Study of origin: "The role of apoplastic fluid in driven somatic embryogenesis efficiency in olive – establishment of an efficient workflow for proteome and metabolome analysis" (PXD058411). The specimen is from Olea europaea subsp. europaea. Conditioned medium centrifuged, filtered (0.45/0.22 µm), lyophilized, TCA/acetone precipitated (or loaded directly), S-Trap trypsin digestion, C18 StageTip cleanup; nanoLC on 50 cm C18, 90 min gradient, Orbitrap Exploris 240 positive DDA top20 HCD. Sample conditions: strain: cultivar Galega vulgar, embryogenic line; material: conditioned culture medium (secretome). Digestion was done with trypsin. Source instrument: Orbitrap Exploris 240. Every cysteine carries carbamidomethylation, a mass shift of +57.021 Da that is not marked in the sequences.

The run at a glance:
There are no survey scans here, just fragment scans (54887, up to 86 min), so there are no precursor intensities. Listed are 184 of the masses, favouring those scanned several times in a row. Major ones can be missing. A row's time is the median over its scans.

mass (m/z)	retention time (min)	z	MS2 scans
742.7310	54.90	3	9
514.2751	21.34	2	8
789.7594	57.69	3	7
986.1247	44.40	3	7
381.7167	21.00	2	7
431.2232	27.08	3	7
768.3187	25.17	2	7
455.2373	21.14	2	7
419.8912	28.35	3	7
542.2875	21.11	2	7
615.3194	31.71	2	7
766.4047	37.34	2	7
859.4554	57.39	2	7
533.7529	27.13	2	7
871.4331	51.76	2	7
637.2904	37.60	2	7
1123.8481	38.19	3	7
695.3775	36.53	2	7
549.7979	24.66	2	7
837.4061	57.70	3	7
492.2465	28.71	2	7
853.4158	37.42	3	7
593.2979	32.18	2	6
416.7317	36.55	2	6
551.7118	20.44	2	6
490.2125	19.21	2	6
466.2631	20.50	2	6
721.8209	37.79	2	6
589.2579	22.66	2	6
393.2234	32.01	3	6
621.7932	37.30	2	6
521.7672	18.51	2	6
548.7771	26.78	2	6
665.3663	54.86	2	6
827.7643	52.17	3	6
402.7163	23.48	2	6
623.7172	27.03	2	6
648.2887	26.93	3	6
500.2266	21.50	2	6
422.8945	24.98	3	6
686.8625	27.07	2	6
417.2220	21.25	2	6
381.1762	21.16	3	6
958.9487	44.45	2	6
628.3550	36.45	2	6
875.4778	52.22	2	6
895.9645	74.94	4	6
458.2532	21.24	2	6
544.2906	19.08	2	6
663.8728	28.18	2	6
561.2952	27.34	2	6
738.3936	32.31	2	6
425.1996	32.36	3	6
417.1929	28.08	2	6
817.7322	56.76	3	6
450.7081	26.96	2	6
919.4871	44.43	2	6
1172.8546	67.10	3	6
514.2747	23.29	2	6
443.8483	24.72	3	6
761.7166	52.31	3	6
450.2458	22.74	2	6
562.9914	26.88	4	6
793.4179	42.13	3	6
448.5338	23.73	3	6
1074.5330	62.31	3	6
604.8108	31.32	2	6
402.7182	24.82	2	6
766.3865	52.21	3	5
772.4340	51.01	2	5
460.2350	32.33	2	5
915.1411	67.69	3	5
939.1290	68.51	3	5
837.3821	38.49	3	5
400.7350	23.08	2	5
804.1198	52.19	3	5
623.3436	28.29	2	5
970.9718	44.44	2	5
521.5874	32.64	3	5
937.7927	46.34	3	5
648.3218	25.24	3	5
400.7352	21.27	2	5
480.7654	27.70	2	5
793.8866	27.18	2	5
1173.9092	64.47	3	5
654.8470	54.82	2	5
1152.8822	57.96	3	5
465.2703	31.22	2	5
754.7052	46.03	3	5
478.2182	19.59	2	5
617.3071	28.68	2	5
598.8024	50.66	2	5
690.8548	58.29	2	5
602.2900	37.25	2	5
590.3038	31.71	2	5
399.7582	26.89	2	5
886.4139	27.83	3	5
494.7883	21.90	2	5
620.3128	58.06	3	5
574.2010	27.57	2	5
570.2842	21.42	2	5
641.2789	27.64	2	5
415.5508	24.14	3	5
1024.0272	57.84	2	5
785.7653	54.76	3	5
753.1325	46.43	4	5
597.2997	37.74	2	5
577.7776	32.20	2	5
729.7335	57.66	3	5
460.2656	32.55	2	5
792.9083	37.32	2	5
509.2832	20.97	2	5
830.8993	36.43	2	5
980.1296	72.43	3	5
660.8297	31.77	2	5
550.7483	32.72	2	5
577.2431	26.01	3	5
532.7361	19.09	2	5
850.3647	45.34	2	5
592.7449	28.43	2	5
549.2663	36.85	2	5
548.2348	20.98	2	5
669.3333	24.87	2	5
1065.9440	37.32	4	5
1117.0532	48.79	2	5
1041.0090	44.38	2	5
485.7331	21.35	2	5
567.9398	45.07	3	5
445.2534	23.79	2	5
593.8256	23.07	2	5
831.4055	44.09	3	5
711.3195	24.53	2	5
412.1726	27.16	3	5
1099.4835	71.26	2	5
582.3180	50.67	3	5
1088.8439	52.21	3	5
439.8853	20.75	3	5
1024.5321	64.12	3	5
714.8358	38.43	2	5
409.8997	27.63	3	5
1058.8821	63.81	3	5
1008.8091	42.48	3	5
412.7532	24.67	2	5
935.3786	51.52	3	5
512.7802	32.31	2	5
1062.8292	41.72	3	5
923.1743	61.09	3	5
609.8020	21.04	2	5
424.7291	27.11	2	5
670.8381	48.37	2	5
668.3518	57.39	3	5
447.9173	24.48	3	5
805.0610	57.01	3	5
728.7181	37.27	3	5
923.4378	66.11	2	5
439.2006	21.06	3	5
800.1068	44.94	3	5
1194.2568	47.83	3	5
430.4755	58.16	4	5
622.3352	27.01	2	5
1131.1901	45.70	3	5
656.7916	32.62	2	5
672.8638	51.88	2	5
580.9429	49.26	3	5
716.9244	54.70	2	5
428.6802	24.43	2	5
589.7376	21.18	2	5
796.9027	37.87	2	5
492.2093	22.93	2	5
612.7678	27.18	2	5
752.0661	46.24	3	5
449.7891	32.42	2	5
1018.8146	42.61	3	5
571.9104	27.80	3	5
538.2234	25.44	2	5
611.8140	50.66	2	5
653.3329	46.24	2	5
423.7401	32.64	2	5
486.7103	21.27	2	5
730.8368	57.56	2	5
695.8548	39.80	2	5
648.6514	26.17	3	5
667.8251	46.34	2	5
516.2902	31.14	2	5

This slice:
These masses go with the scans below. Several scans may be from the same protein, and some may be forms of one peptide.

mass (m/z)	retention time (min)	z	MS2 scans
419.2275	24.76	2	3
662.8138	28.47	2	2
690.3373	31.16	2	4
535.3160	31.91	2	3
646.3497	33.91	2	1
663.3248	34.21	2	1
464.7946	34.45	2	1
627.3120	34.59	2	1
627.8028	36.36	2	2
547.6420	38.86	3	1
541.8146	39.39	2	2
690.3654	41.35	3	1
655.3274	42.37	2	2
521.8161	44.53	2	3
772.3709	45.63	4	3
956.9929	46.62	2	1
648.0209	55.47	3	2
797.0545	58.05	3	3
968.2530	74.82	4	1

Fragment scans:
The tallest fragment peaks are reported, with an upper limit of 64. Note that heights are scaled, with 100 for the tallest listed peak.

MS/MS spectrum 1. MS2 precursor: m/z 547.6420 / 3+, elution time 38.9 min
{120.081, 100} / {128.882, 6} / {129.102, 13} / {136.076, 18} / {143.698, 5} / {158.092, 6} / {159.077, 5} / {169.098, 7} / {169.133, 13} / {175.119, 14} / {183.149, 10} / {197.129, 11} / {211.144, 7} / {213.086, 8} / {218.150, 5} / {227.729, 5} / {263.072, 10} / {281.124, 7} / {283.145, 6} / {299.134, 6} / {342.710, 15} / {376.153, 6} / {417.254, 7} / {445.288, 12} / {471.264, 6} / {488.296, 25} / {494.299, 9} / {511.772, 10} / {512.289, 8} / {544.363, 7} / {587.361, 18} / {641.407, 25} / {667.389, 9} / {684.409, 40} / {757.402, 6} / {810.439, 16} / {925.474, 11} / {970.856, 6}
Peak identities: 175.119 = y1 +R; 417.254 = y3 +AK(+43.01); 488.296 = y4 +A; 587.361 = y5 +V; 684.409 = y6 +P; 342.710 = y6(2+); 211.144 = b2 +LP; 810.439 = b8; 158.092 = y1-NH3; 471.264 = y4-NH3; 667.389 = y6-NH3; 494.299 = b5-H2O; 183.149 = a2; 169.133 = internal PV-CO; 197.129 = internal PV; 281.124 = internal PSN-H2O; 299.134 = internal PSN; 120.081 = imm F
What it could be:
1) LPLSTPSNFPVAAK(+43.01)R	probable, 90%
Protein: LysM domain-containing GPI-anchored 2 (OLEA9_A057137, A0A8S0PZ30)

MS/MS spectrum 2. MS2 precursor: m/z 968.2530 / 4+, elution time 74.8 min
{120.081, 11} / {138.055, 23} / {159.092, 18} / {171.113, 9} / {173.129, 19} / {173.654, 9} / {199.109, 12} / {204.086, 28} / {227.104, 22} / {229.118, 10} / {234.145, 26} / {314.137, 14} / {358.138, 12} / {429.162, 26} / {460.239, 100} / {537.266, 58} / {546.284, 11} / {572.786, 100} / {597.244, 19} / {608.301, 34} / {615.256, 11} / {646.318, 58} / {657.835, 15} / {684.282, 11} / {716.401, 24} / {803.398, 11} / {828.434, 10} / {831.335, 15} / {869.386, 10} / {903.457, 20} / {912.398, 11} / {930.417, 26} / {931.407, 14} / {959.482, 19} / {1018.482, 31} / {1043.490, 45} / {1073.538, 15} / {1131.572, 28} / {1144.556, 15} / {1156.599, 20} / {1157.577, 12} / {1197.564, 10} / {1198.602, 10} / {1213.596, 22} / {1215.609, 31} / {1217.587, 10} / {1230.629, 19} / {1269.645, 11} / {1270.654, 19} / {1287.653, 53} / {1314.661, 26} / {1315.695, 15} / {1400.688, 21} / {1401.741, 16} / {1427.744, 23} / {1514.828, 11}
Peak identities: 234.145 = y2 +SK; 460.239 = y4 +PE; 646.318 = y5 +W; 903.457 = y8 +TGV; 1018.482 = y9 +D; 1131.572 = y10 +L; 1230.629 = y11 +V; 1287.653 = y12 +G; 199.109 = b2 +TP; 546.284 = b5 +SFL; 716.401 = b7 +GL; 959.482 = b9 +DQ; 1073.538 = b10 +N; 1144.556 = b11 +A; 1215.609 = b12 +A; 1314.661 = b13 +V; 1427.744 = b14 +L; 1213.596 = y11-NH3; 1269.645 = y12-H2O; 1270.654 = y12-NH3; 171.113 = a2; 227.104 = internal PE; 229.118 = internal LD; 314.137 = internal PES; 429.162 = internal PESD; 120.081 = imm F; 159.092 = imm W
What it could be:
1) TPSFLGLDQNAAVLPESDSVSEVIIGVLDTGVWPESK	probable, 90%
Protein: Subtilisin-like protease (OLEA9_A038678, A0A8S0Q1I6)

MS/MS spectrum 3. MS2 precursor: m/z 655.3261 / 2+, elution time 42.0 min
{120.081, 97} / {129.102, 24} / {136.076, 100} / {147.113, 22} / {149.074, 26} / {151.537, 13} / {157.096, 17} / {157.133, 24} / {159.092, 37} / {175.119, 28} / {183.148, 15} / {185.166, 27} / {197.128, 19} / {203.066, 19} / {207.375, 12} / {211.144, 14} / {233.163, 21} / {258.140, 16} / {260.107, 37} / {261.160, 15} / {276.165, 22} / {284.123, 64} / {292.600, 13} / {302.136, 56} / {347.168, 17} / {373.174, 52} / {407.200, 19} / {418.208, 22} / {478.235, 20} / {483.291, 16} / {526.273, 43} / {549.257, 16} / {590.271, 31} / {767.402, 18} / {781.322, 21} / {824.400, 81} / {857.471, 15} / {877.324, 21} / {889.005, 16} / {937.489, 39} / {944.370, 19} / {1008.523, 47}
Peak identities: 147.113 = y1 +K; 407.200 = y3 +ME; 478.235 = y4 +A; 824.400 = y8; 937.489 = y9 +I; 1008.523 = y10 +A; 203.066 = b2 +DS; 302.136 = b3 +V; 373.174 = b4 +A; 129.102 = y1-H2O; 284.123 = b3-H2O; 120.081 = imm F
What it could be:
1) DSVAIGAFAAMEK	confident, 99%
Protein: Subtilisin-like protease (OLEA9_A038678, A0A8S0Q1I6)

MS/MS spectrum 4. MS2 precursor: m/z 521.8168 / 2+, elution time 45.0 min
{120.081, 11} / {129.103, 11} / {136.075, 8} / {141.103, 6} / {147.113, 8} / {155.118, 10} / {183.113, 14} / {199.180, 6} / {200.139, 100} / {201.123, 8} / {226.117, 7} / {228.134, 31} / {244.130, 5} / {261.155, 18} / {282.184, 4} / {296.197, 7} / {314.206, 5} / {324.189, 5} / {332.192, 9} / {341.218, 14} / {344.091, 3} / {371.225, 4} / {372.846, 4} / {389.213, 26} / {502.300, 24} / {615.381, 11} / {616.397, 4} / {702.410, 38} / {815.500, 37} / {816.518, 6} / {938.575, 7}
Peak identities: 147.113 = y1 +K; 261.155 = y2 +N; 332.192 = y3 +A; 389.213 = y4 +G; 502.300 = y5 +L; 615.381 = y6 +I; 702.410 = y7 +S; 815.500 = y8 +L; 228.134 = b2 +NL; 341.218 = b3 +L; 129.103 = y1-H2O; 244.130 = y2-NH3; 324.189 = b3-NH3; 200.139 = a2; 183.113 = internal LS-H2O; 201.123 = internal LS; 296.197 = internal LLS-H2O; 314.206 = internal LLS; 371.225 = internal SILG
What it could be:
1) NLLSILGANK	confident, 99%
Protein: LysM domain-containing GPI-anchored 2 (OLEA9_A057137, A0A8S0PZ30)

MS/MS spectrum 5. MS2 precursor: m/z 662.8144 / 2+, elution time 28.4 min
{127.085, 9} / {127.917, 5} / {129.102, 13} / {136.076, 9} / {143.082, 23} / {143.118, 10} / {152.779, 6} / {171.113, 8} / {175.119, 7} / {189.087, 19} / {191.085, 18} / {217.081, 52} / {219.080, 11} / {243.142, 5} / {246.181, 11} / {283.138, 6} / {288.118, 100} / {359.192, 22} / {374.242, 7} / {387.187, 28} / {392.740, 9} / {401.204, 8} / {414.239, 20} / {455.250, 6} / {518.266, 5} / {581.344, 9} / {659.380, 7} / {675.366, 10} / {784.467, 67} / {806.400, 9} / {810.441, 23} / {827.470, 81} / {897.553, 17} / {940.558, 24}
Peak identities: no assignments
What it could be: not identified

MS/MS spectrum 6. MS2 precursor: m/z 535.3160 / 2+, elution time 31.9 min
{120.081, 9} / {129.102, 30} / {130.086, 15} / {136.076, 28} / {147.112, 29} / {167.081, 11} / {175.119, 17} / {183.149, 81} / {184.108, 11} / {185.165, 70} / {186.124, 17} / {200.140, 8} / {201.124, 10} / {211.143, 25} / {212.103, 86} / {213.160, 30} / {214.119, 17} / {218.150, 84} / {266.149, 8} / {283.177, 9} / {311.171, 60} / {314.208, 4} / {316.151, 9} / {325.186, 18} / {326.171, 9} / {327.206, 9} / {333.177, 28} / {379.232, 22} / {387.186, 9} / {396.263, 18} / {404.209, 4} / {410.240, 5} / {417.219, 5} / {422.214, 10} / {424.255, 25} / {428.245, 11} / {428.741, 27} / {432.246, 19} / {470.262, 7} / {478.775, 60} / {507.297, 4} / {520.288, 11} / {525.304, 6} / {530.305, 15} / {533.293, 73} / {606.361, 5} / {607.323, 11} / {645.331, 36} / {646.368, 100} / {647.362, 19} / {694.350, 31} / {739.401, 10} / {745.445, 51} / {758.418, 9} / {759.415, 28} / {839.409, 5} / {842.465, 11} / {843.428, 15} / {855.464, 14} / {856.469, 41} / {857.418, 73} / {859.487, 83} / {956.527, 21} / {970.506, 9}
Peak identities: 147.112 = y1 +K; 218.150 = y2 +A; 333.177 = y3 +D; 432.246 = y4 +V; 533.293 = y5 +T; 745.445 = y7 +VL; 859.487 = y8 +N; 478.775 = y9(2+) +P; 211.143 = b2 +LP; 325.186 = b3 +N; 424.255 = b4 +V; 129.102 = y1-H2O; 130.086 = y1-NH3; 200.140 = y2-H2O; 201.124 = y2-NH3; 316.151 = y3-NH3; 842.465 = y8-NH3; 470.262 = y9-NH3(2+); 183.149 = a2; 396.263 = a4; 184.108 = internal PN-CO; 185.165 = internal VL-CO; 186.124 = internal NV-CO; 212.103 = internal PN; 213.160 = internal VL; 214.119 = internal NV; 311.171 = internal PNV; 314.208 = internal VLT; 387.186 = internal TVDA; 525.304 = internal PNVLT
What it could be:
1) LPNVLTVDAK	confident, 99%
Protein: Sialate O-acetylesterase domain-containing protein (OLEA9_A002729, A0A8S0QVY5)

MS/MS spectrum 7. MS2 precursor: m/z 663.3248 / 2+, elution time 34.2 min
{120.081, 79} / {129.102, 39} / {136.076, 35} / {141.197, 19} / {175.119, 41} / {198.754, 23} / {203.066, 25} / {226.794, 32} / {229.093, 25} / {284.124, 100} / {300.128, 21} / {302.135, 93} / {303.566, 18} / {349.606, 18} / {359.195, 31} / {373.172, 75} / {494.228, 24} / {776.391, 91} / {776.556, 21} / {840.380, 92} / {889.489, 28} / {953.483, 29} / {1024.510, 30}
Compared with scan 3, the neutral mass is about 16.00 Da heavier. Recurring here: scan 3's b2, b3 and b4. Moved by the same mass: scan 3's y4 to 494.228, y9 to 953.483, y10 to 1024.510.
Peak identities: 494.228 = y4; 953.483 = y9; 1024.510 = y10 +A; 203.066 = b2 +DS; 302.135 = b3 +V; 373.172 = b4 +A; 129.102 = y1-H2O; 359.195 = y3-CH4SO; 776.391 = y8-CH4SO; 284.124 = b3-H2O; 120.081 = imm F
What it could be:
1) DSVAIGAFAAM(+15.99)EK	probable, 90%
Protein: Subtilisin-like protease (OLEA9_A038678, A0A8S0Q1I6)

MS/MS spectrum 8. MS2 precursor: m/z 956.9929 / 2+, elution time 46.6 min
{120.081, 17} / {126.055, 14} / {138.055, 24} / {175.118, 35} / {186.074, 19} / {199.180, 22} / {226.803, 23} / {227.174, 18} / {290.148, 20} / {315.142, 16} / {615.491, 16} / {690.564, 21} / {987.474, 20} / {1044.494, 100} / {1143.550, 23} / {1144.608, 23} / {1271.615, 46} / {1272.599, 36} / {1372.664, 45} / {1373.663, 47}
Peak identities: 175.118 = y1 +R; 290.148 = y2 +D; 987.474 = y9; 1044.494 = y10 +G; 1143.550 = y11 +V; 1271.615 = y13 +GA; 1372.664 = y14 +T; 227.174 = b2 +IL; 199.180 = a2; 315.142 = internal AGW; 1373.663 = y14 13C
What it could be:
1) ILAGWTGAVGPTALAEDDR	probable, 90%
Protein: Subtilisin-like protease (OLEA9_A038678, A0A8S0Q1I6)

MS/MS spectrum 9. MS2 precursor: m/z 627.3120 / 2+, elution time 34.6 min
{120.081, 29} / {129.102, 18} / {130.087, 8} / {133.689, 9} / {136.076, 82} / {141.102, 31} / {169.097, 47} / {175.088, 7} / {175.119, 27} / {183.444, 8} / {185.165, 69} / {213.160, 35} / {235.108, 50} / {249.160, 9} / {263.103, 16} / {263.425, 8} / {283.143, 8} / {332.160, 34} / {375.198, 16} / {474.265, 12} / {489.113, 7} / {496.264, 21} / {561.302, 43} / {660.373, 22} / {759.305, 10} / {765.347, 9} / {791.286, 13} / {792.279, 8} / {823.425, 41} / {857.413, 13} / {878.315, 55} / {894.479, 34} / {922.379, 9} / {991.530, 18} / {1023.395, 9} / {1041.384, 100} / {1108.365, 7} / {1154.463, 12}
Peak identities: 375.198 = y4; 474.265 = y5 +V; 561.302 = y6 +S; 660.373 = y7 +V; 823.425 = y8 +Y; 894.479 = y9 +A; 991.530 = y10 +P; 496.264 = y10(2+); 263.103 = b2 +DF; 129.102 = y1-H2O; 130.087 = y1-NH3; 235.108 = a2; 332.160 = a3; 141.102 = internal PA-CO; 169.097 = internal PA; 120.081 = imm F; 136.076 = imm Y
What it could be:
1) DFPAYVSVGNGK	confident, 99%
Protein: Subtilisin-like protease (OLEA9_A038678, A0A8S0Q1I6)

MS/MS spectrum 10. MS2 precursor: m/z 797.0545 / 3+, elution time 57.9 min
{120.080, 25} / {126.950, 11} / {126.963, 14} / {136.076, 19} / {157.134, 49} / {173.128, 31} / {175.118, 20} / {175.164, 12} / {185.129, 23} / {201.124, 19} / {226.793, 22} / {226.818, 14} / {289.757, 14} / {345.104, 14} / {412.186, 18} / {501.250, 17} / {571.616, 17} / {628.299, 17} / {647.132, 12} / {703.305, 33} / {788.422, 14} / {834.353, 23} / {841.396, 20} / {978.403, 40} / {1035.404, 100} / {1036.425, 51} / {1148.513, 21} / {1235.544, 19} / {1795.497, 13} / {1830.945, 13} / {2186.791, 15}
Peak identities: 175.118 = y1 +R; 501.250 = y3 +YY; 703.305 = y5 +SD; 834.353 = y6 +M; 978.403 = y8 +GS; 1035.404 = y9 +G; 1148.513 = y10 +L; 1235.544 = y11 +S; 185.129 = b2 +AI; 628.299 = b6; 841.396 = b8 +NV; 157.134 = a2; 173.128 = internal LS-CO; 201.124 = internal LS; 345.104 = internal DDN; 136.076 = imm Y
What it could be:
1) AIDDNVNVLSLSLGGSMSDYYR	confident, 99%
Protein: Subtilisin-like protease (OLEA9_A038678, A0A8S0Q1I6)

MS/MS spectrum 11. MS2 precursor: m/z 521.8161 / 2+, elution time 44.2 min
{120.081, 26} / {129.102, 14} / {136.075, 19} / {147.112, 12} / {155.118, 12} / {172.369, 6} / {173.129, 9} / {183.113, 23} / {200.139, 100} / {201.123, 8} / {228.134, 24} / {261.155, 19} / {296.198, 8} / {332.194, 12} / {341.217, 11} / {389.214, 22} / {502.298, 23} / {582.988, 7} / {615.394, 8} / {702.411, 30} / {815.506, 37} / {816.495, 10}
Same precursor as scan 4. Recurring here: scan 4's b3, y1, y2, y3, y4, y5, y7 and y8.
Peak identities: 147.112 = y1 +K; 261.155 = y2 +N; 332.194 = y3 +A; 389.214 = y4 +G; 502.298 = y5 +L; 702.411 = y7 +SI; 815.506 = y8 +L; 228.134 = b2 +NL; 341.217 = b3 +L; 129.102 = y1-H2O; 200.139 = a2; 173.129 = internal LS-CO; 183.113 = internal LS-H2O; 201.123 = internal LS
What it could be:
1) NLLSILGANK	confident, 99%
Protein: LysM domain-containing GPI-anchored 2 (OLEA9_A057137, A0A8S0PZ30)

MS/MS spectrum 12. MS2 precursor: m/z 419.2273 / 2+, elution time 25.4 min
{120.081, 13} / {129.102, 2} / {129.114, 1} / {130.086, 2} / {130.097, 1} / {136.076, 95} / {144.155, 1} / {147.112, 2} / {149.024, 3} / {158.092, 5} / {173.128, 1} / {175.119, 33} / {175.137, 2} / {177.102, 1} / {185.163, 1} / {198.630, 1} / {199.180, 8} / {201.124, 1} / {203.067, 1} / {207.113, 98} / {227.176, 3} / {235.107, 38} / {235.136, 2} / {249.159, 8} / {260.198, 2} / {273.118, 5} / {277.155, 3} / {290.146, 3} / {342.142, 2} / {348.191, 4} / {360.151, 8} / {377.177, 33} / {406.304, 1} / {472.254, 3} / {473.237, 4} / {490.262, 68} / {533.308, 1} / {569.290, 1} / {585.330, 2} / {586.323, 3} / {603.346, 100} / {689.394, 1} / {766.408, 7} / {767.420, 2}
Peak identities: 175.119 = y1 +R; 290.146 = y2 +D; 377.177 = y3 +S; 490.262 = y4 +L; 603.346 = y5 +L; 766.408 = y6 +Y; 235.107 = b2 +AY; 348.191 = b3 +L; 158.092 = y1-NH3; 273.118 = y2-NH3; 360.151 = y3-NH3; 472.254 = y4-H2O; 473.237 = y4-NH3; 585.330 = y5-H2O; 586.323 = y5-NH3; 207.113 = a2; 173.128 = internal LS-CO; 199.180 = internal LL-CO; 201.124 = internal LS; 203.067 = internal SD; 227.176 = internal LL; 249.159 = internal YL-CO; 277.155 = internal YL; 129.114 = imm R; 136.076 = imm Y
What it could be:
1) AYLLSDR	confident, 98%
Protein: Subtilisin-like protease (OLEA9_A038678, A0A8S0Q1I6)

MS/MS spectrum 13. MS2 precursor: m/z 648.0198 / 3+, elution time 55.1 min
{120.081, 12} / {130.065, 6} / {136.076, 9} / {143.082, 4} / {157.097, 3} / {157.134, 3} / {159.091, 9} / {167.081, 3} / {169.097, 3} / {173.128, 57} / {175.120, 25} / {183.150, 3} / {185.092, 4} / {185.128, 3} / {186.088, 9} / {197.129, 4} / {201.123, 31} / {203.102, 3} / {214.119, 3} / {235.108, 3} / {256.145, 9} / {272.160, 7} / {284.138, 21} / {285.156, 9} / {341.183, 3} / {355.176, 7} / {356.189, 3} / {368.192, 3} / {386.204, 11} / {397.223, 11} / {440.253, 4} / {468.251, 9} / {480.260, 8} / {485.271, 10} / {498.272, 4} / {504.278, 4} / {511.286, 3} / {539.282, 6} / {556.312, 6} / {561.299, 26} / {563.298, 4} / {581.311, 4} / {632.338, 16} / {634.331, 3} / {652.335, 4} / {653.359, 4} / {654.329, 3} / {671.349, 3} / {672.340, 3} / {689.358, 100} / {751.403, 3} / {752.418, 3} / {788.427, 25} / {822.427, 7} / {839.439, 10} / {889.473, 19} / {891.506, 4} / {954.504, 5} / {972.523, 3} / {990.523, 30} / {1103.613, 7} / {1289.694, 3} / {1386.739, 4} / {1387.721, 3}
Peak identities: 175.120 = y1 +R; 504.278 = y4 +TLD; 561.299 = y5 +G; 632.338 = y6 +A; 689.358 = y7 +G; 788.427 = y8 +V; 889.473 = y9 +T; 990.523 = y10 +T; 1103.613 = y11 +I; 1289.694 = y12 +W; 1386.739 = y13 +P; 581.311 = y17(3+); 201.123 = b2 +SL; 272.160 = b3 +A; 386.204 = b4 +N; 485.271 = b5 +V; 556.312 = b6 +A; 653.359 = b7 +P; 839.439 = b8 +W; 671.349 = y7-H2O; 972.523 = y10-H2O; 368.192 = b4-H2O; 468.251 = b5-NH3; 539.282 = b6-NH3; 173.128 = a2; 157.097 = internal VG; 157.134 = internal LA-CO; 169.097 = internal AP; 185.092 = internal TT-H2O; 185.128 = internal LA; 186.088 = internal AN; 203.102 = internal TT; 214.119 = internal NV; 256.145 = internal PW-CO; 284.138 = internal PW; 285.156 = internal ANV; 355.176 = internal APW; 397.223 = internal PWI; 498.272 = internal PWIT; 159.091 = imm W
What it could be:
1) SLANVAPWITTVGAGTLDR	confident, 99%
Protein: Subtilisin-like protease (OLEA9_A038678, A0A8S0Q1I6)

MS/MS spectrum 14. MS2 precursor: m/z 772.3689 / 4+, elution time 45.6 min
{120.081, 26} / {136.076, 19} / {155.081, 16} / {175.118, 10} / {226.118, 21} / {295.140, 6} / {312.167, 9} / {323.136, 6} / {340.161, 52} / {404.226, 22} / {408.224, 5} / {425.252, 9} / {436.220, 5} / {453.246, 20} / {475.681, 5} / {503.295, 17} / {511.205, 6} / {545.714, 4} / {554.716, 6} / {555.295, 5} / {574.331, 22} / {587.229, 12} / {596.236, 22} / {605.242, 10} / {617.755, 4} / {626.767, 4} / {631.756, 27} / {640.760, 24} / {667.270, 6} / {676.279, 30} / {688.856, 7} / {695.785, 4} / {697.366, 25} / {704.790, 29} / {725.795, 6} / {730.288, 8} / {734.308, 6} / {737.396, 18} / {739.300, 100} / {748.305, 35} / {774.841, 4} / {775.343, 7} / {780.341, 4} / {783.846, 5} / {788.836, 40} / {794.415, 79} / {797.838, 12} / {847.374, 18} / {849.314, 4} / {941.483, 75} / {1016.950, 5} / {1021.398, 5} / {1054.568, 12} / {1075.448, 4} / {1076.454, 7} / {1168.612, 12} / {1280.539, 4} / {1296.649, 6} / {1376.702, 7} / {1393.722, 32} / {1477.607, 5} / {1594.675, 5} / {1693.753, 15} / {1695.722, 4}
Peak identities: 175.118 = y1 +R; 404.226 = y4 +GTA; 503.295 = y5 +V; 574.331 = y6 +A; 737.396 = y7 +Y; 794.415 = y8 +G; 941.483 = y9 +F; 1054.568 = y10 +L; 1168.612 = y11 +N; 1393.722 = y14 +PGA; 697.366 = y14(2+); 849.314 = b8; 475.681 = b9(2+) +T; 1021.398 = b10 +A; 511.205 = b10(2+); 554.716 = b11(2+) +S; 605.242 = b12(2+) +T; 640.760 = b13(2+) +A; 676.279 = b14(2+) +A; 704.790 = b15(2+) +G; 748.305 = b16(2+) +S; 1594.675 = b17 +V; 797.838 = b17(2+); 1693.753 = b18 +V; 847.374 = b18(2+); 1016.950 = b22(2+); 1376.702 = y14-NH3; 688.856 = y14-NH3(2+); 545.714 = b11-H2O(2+); 596.236 = b12-H2O(2+); 631.756 = b13-H2O(2+); 667.270 = b14-H2O(2+); 695.785 = b15-H2O(2+); 1477.607 = b16-H2O; 739.300 = b16-H2O(2+); 788.836 = b17-H2O(2+); 155.081 = internal PG; 226.118 = internal PGA; 340.161 = internal THT; 453.246 = internal PGANL; 120.081 = imm F; 136.076 = imm Y
What it could be:
1) DEDGHGTHTASTAAGSVVPGANLFGYAVGTAR	confident, 99%
Protein: Subtilisin-like protease (OLEA9_A038678, A0A8S0Q1I6)

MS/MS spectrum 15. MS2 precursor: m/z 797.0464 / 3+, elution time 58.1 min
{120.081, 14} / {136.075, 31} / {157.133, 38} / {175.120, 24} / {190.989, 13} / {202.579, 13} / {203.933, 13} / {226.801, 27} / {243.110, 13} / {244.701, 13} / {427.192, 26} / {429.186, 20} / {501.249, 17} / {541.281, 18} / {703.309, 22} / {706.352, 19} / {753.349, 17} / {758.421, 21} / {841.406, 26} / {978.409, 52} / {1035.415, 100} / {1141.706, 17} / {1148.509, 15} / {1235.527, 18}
The same precursor as scan 10 and at about the same time. The peaks in common include that scan's b8, y1, y3, y5, y8, y9, y10 and y11.
Peak identities: 175.120 = y1 +R; 501.249 = y3 +YY; 703.309 = y5 +SD; 978.409 = y8 +GSM; 1035.415 = y9 +G; 1148.509 = y10 +L; 1235.527 = y11 +S; 841.406 = b8; 157.133 = a2; 136.075 = imm Y
What it could be:
1) AIDDNVNVLSLSLGGSMSDYYR	probable, 90%
Protein: Subtilisin-like protease (OLEA9_A038678, A0A8S0Q1I6)

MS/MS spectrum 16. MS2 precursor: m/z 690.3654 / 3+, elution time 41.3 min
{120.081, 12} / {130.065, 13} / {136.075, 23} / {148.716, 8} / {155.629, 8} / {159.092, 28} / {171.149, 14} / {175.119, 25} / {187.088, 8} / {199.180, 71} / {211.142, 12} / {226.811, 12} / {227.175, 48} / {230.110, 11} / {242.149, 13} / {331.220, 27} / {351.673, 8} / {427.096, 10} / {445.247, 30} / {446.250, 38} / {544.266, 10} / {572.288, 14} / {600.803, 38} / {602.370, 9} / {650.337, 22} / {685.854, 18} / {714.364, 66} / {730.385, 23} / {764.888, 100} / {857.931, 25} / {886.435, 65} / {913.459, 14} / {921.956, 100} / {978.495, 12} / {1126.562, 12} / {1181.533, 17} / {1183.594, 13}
Relative to scan 8, this peptide measures about 156.10 Da heavier. Recurring here: that scan's b2 and y1. Moved by the same mass: that scan's y2 to 446.250 (y3 here).
Peak identities: 175.119 = y1 +R; 331.220 = y2 +R; 446.250 = y3 +D; 572.288 = y10(2+); 600.803 = y11(2+) +G; 650.337 = y12(2+) +V; 685.854 = y13(2+) +A; 714.364 = y14(2+) +G; 764.888 = y15(2+) +T; 857.931 = y16(2+) +W; 886.435 = y17(2+) +G; 921.956 = y18(2+) +A; 978.495 = y19(2+) +L; 227.175 = b2 +IL; 1126.562 = y10-NH3; 199.180 = a2; 242.149 = internal LAG; 159.092 = imm W
What it could be:
1) ILAGWTGAVGPTALAEDDRR	confident, 99%
Protein: Subtilisin-like protease (OLEA9_A038678, A0A8S0Q1I6)

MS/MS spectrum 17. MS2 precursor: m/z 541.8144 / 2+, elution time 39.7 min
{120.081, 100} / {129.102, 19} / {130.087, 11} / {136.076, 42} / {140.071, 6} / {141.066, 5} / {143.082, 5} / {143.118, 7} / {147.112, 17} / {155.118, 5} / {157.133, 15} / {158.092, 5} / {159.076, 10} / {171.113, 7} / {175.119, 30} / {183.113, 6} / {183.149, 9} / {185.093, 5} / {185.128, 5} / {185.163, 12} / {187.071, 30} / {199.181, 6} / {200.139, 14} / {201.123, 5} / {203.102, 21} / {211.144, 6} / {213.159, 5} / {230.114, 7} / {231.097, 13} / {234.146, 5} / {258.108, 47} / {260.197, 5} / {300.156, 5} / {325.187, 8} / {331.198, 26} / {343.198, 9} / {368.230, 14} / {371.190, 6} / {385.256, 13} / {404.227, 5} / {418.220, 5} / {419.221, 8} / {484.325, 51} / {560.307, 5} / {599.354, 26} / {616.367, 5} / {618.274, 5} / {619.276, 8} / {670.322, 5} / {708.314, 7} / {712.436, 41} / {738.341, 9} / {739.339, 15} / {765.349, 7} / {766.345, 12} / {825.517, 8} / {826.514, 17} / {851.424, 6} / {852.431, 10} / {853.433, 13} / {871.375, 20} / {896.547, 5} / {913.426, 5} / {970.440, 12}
Peak identities: 175.119 = y1 +R; 385.256 = y3 +PL; 484.325 = y4 +V; 599.354 = y5 +D; 712.436 = y6 +L; 825.517 = y7 +I; 896.547 = y8 +A; 187.071 = b2 +AD; 258.108 = b3 +A; 371.190 = b4 +I; 158.092 = y1-NH3; 368.230 = y3-NH3; 159.076 = a2; 230.114 = a3; 343.198 = a4; 300.156 = internal DAI
What it could be:
1) ADAILDVPLR	confident, 99%
Protein: LysM domain-containing GPI-anchored 2 (OLEA9_A057137, A0A8S0PZ30)

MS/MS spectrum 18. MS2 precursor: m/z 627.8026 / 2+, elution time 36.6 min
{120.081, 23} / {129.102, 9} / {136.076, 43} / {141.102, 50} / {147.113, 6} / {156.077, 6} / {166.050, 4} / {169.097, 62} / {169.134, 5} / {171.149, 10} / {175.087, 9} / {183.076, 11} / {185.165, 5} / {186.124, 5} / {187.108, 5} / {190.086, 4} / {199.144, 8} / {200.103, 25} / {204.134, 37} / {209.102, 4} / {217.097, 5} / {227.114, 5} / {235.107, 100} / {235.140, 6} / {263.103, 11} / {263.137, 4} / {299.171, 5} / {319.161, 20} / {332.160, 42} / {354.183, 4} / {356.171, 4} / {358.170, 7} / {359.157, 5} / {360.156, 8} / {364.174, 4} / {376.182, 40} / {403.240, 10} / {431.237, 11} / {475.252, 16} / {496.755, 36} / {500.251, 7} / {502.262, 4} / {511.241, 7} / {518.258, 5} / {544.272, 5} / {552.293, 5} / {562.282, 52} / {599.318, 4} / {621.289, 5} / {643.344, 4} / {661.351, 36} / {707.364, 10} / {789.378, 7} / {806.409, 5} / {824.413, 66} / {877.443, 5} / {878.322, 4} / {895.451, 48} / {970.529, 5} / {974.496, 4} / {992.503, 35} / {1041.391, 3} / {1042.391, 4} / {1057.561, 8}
Compared with scan 9, the neutral mass is about 0.98 Da heavier. The peaks in common include that scan's b2. Shifted by that mass: that scan's y4 to 376.182, y5 to 475.252, y6 to 562.282, y7 to 661.351, y8 to 824.413.
Peak identities: 147.113 = y1 +K; 204.134 = y2 +G; 319.161 = y3 +N(+0.98); 376.182 = y4 +G; 475.252 = y5 +V; 562.282 = y6 +S; 661.351 = y7 +V; 824.413 = y8 +Y; 895.451 = y9 +A; 992.503 = y10 +P; 496.755 = y10(2+); 263.103 = b2 +DF; 360.156 = b3 +P; 129.102 = y1-H2O; 186.124 = y2-H2O; 187.108 = y2-NH3; 358.170 = y4-H2O; 359.157 = y4-NH3; 544.272 = y6-H2O; 643.344 = y7-H2O; 806.409 = y8-H2O; 877.443 = y9-H2O; 974.496 = y10-H2O; 235.107 = a2; 332.160 = a3; 141.102 = internal PA-CO; 169.097 = internal PA; 263.137 = internal YV; 518.258 = internal PAYVS; 120.081 = imm F; 136.076 = imm Y
What it could be:
1) DFPAYVSVGN(+0.98)GK	confident, 99%
Protein: Subtilisin-like protease (OLEA9_A038678, A0A8S0Q1I6)

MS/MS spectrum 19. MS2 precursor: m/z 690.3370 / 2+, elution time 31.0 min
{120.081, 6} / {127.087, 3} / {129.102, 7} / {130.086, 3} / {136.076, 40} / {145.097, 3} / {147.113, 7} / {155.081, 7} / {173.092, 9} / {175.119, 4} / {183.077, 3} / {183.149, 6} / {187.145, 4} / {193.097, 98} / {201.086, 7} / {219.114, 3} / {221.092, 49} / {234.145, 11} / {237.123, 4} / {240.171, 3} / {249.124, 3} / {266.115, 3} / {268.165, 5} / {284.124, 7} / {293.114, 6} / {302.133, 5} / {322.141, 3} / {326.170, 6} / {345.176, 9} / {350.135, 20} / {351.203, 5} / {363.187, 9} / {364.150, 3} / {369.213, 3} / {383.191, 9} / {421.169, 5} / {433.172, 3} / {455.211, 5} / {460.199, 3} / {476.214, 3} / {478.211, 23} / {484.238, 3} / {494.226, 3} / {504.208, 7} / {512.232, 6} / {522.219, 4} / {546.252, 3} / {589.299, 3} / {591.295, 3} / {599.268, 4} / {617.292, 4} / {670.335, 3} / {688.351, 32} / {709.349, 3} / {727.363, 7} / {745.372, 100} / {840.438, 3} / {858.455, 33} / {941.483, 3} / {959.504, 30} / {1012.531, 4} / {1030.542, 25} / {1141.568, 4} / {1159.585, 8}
Peak identities: 147.113 = y1 +K; 234.145 = y2 +S; 363.187 = y3 +E; 478.211 = y4 +D; 591.295 = y5 +I; 688.351 = y6 +P; 745.372 = y7 +G; 858.455 = y8 +L; 959.504 = y9 +T; 1030.542 = y10 +A; 1159.585 = y11 +E; 221.092 = b2 +GY; 350.135 = b3 +E; 421.169 = b4 +A; 522.219 = b5 +T; 129.102 = y1-H2O; 130.086 = y1-NH3; 345.176 = y3-H2O; 460.199 = y4-H2O; 670.335 = y6-H2O; 727.363 = y7-H2O; 840.438 = y8-H2O; 1012.531 = y10-H2O; 1141.568 = y11-H2O; 504.208 = b5-H2O; 617.292 = b6-H2O; 193.097 = a2; 322.141 = a3; 494.226 = a5; 127.087 = internal GP-CO; 145.097 = internal AT-CO; 155.081 = internal GP; 173.092 = internal AT; 183.077 = internal EA-H2O; 201.086 = internal EA; 268.165 = internal LGP; 284.124 = internal EAT-H2O; 293.114 = internal YE; 302.133 = internal EAT; 326.170 = internal PID; 364.150 = internal YEA; 369.213 = internal TLGP; 383.191 = internal GPID; 455.211 = internal PIDE; 136.076 = imm Y
What it could be:
1) GYEATLGPIDESK	confident, 99%
Protein: Subtilisin-like protease (OLEA9_A038678, A0A8S0Q1I6)

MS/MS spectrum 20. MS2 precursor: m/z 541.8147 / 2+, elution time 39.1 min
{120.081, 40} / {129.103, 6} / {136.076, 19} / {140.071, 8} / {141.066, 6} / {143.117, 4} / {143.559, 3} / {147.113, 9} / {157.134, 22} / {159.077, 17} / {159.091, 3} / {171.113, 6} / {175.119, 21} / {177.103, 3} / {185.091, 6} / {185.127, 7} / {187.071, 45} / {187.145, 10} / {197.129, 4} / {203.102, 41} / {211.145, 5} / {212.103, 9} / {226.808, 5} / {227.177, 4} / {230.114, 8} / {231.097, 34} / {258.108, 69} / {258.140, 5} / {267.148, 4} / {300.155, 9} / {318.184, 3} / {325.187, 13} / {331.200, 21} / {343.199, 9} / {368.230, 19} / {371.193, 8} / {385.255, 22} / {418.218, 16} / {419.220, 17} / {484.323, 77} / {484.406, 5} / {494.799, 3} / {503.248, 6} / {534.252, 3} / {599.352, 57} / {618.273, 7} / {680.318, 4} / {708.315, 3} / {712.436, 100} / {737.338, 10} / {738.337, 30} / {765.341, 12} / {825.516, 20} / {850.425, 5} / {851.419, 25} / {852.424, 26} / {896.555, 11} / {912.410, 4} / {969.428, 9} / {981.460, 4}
Same precursor as scan 17. Recurring here: that scan's b4, y1, y3, y4, y5, y6, y7 and y8.
Peak identities: 175.119 = y1 +R; 385.255 = y3 +PL; 484.323 = y4 +V; 599.352 = y5 +D; 712.436 = y6 +L; 825.516 = y7 +I; 896.555 = y8 +A; 187.071 = b2 +AD; 258.108 = b3 +A; 371.193 = b4 +I; 368.230 = y3-NH3; 159.077 = a2; 230.114 = a3; 343.199 = a4; 157.134 = internal AI-CO; 185.127 = internal AI; 197.129 = internal VP; 211.145 = internal PL; 227.177 = internal IL; 300.155 = internal DAI
What it could be:
1) ADAILDVPLR	confident, 99%
Protein: LysM domain-containing GPI-anchored 2 (OLEA9_A057137, A0A8S0PZ30)
Apparently also in the isolation window: TEIGFDGWR, charge 2, m/z 540.76; its peaks: 231.097 = b2; 418.218 = y3; 680.318 = y5; 737.338 = y6; 850.425 = y7

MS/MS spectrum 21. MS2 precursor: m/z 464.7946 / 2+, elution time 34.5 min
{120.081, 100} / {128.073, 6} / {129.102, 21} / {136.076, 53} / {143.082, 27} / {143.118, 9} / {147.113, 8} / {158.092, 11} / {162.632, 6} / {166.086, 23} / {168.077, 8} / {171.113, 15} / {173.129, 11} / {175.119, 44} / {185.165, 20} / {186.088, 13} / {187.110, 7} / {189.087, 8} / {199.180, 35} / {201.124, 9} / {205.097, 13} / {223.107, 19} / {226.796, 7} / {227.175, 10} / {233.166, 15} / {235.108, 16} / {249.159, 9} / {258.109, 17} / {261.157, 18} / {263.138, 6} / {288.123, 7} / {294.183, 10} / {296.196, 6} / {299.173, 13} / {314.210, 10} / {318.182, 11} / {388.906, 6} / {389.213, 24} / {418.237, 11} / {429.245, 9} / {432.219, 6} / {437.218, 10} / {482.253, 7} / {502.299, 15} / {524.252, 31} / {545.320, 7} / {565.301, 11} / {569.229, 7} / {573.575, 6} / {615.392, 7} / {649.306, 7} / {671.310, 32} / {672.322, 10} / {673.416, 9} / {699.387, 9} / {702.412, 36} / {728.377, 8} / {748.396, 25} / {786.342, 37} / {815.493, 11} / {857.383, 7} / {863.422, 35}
Relative to scan 11, this peptide measures about 114.04 Da lighter. Shared peaks include scan 11's y1, y2, y4, y5, y7 and y8. Moved by the same mass: scan 11's b3 to 227.175 (b2 here).
Peak identities: 147.113 = y1 +K; 261.157 = y2 +N; 389.213 = y4 +GA; 502.299 = y5 +L; 615.392 = y6 +I; 702.412 = y7 +S; 815.493 = y8 +L; 227.175 = b2 +LL; 314.210 = b3 +S; 129.102 = y1-H2O; 296.196 = b3-H2O; 199.180 = a2
What it could be:
1) LLSILGANK	confident, 99%
Protein: LysM domain-containing GPI-anchored 2 (OLEA9_A057137, A0A8S0PZ30)

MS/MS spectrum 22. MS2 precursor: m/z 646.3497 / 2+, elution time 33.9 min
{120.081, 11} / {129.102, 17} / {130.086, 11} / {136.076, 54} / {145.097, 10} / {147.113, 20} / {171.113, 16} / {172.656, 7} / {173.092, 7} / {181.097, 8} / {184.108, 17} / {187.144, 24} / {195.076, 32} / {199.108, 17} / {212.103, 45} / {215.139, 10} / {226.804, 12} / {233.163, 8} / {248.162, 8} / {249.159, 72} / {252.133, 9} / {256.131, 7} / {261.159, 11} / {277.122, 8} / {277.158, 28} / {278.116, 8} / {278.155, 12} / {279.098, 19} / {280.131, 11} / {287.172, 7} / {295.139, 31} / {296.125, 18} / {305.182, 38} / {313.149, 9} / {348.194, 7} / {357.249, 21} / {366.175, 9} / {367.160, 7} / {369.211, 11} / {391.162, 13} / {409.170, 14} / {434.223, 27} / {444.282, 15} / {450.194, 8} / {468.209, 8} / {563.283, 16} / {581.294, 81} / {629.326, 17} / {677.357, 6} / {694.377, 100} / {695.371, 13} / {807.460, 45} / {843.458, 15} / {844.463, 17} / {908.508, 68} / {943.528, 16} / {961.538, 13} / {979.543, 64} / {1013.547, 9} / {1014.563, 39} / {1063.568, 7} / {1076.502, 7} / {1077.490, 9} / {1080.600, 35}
Peak identities: 147.113 = y1 +K; 248.162 = y2 +T; 305.182 = y3 +G; 434.223 = y4 +E; 581.294 = y5 +F; 694.377 = y6 +I; 807.460 = y7 +I; 908.508 = y8 +T; 979.543 = y9 +A; 1080.600 = y10 +T; 212.103 = b2 +NP; 313.149 = b3 +T; 129.102 = y1-H2O; 130.086 = y1-NH3; 287.172 = y3-H2O; 563.283 = y5-H2O; 677.357 = y6-NH3; 961.538 = y9-H2O; 1063.568 = y10-NH3; 195.076 = b2-NH3; 295.139 = b3-H2O; 296.125 = b3-NH3; 366.175 = b4-H2O; 367.160 = b4-NH3; 468.209 = b5-NH3; 184.108 = a2; 145.097 = internal TA-CO; 171.113 = internal PT-CO; 173.092 = internal TA; 181.097 = internal PT-H2O; 187.144 = internal TI-CO; 199.108 = internal PT; 215.139 = internal TI; 233.163 = internal IF-CO; 261.159 = internal IF; 120.081 = imm F
What it could be:
1) NPTATIIFEGTK	confident, 99%
Protein: Subtilisin-like protease (OLEA9_A038678, A0A8S0Q1I6)
Apparently also in the isolation window: YIAVGNEVSPLK, charge 2, m/z 645.36; its peaks: 348.194 = b3; 357.249 = y3; 444.282 = y4; 843.458 = y8

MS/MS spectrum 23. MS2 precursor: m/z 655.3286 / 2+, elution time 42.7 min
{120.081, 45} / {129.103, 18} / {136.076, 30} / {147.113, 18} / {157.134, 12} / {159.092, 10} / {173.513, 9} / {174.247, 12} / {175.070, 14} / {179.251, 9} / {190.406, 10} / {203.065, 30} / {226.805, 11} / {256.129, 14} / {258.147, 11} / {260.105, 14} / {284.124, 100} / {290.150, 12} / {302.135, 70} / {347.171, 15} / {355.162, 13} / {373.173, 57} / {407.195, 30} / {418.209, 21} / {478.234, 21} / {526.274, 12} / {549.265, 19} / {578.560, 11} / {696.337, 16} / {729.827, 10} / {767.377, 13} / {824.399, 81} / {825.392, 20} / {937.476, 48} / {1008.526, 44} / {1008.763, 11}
The same precursor as scan 3. The peaks in common include that scan's b3, b4, y1, y3, y4, y8, y9 and y10.
Peak identities: 147.113 = y1 +K; 407.195 = y3 +ME; 478.234 = y4 +A; 549.265 = y5 +A; 696.337 = y6 +F; 767.377 = y7 +A; 824.399 = y8 +G; 937.476 = y9 +I; 1008.526 = y10 +A; 203.065 = b2 +DS; 302.135 = b3 +V; 373.173 = b4 +A; 129.103 = y1-H2O; 258.147 = y2-H2O; 284.124 = b3-H2O; 355.162 = b4-H2O; 175.070 = a2; 290.150 = internal AFA; 347.171 = internal GAFA; 120.081 = imm F
What it could be:
1) DSVAIGAFAAMEK	confident, 99%
Protein: Subtilisin-like protease (OLEA9_A038678, A0A8S0Q1I6)

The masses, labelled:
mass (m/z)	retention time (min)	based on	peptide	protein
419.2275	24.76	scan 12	AYLLSDR	Subtilisin-like protease (A0A8S0Q1I6)
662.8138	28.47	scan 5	unknown	-
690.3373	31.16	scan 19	GYEATLGPIDESK	Subtilisin-like protease (A0A8S0Q1I6)
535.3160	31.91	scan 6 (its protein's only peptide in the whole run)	LPNVLTVDAK	Sialate O-acetylesterase domain-containing protein (A0A8S0QVY5) (rests on one peptide)
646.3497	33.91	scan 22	NPTATIIFEGTK	Subtilisin-like protease (A0A8S0Q1I6)
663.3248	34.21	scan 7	DSVAIGAFAAM(+15.99)EK	Subtilisin-like protease (A0A8S0Q1I6)
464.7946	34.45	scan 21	LLSILGANK	LysM domain-containing GPI-anchored 2 (A0A8S0PZ30)
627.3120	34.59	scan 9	DFPAYVSVGNGK	Subtilisin-like protease (A0A8S0Q1I6)
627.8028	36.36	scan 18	DFPAYVSVGN(+0.98)GK	Subtilisin-like protease (A0A8S0Q1I6)
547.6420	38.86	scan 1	LPLSTPSNFPVAAK(+43.01)R	LysM domain-containing GPI-anchored 2 (A0A8S0PZ30)
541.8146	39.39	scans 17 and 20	ADAILDVPLR	LysM domain-containing GPI-anchored 2 (A0A8S0PZ30)
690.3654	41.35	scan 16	ILAGWTGAVGPTALAEDDRR	Subtilisin-like protease (A0A8S0Q1I6)
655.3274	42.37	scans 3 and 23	DSVAIGAFAAMEK	Subtilisin-like protease (A0A8S0Q1I6)
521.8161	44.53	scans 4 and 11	NLLSILGANK	LysM domain-containing GPI-anchored 2 (A0A8S0PZ30)
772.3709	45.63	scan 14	DEDGHGTHTASTAAGSVVPGANLFGYAVGTAR	Subtilisin-like protease (A0A8S0Q1I6)
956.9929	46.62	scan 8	ILAGWTGAVGPTALAEDDR	Subtilisin-like protease (A0A8S0Q1I6)
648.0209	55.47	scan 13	SLANVAPWITTVGAGTLDR	Subtilisin-like protease (A0A8S0Q1I6)
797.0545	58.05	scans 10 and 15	AIDDNVNVLSLSLGGSMSDYYR	Subtilisin-like protease (A0A8S0Q1I6)
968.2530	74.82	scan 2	TPSFLGLDQNAAVLPESDSVSEVIIGVLDTGVWPESK	Subtilisin-like protease (A0A8S0Q1I6)

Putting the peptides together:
- Scans 1, 4, 11, 17, 20 and 21: 4 peptides of LysM domain-containing GPI-anchored 2 (OLEA9_A057137, A0A8S0PZ30). These scans cover residues 60-84 and 207-216 of its 354 residues.
- Scans 2, 3, 7, 8, 9, 10, 12, 13, 14, 15, 16, 18, 19, 22 and 23: 11 peptides of Subtilisin-like protease (OLEA9_A038678, A0A8S0Q1I6). These scans cover residues 110-146, 188-200, 207-238, 269-303, 320-350, 458-476 and 512-531 of its 768 residues.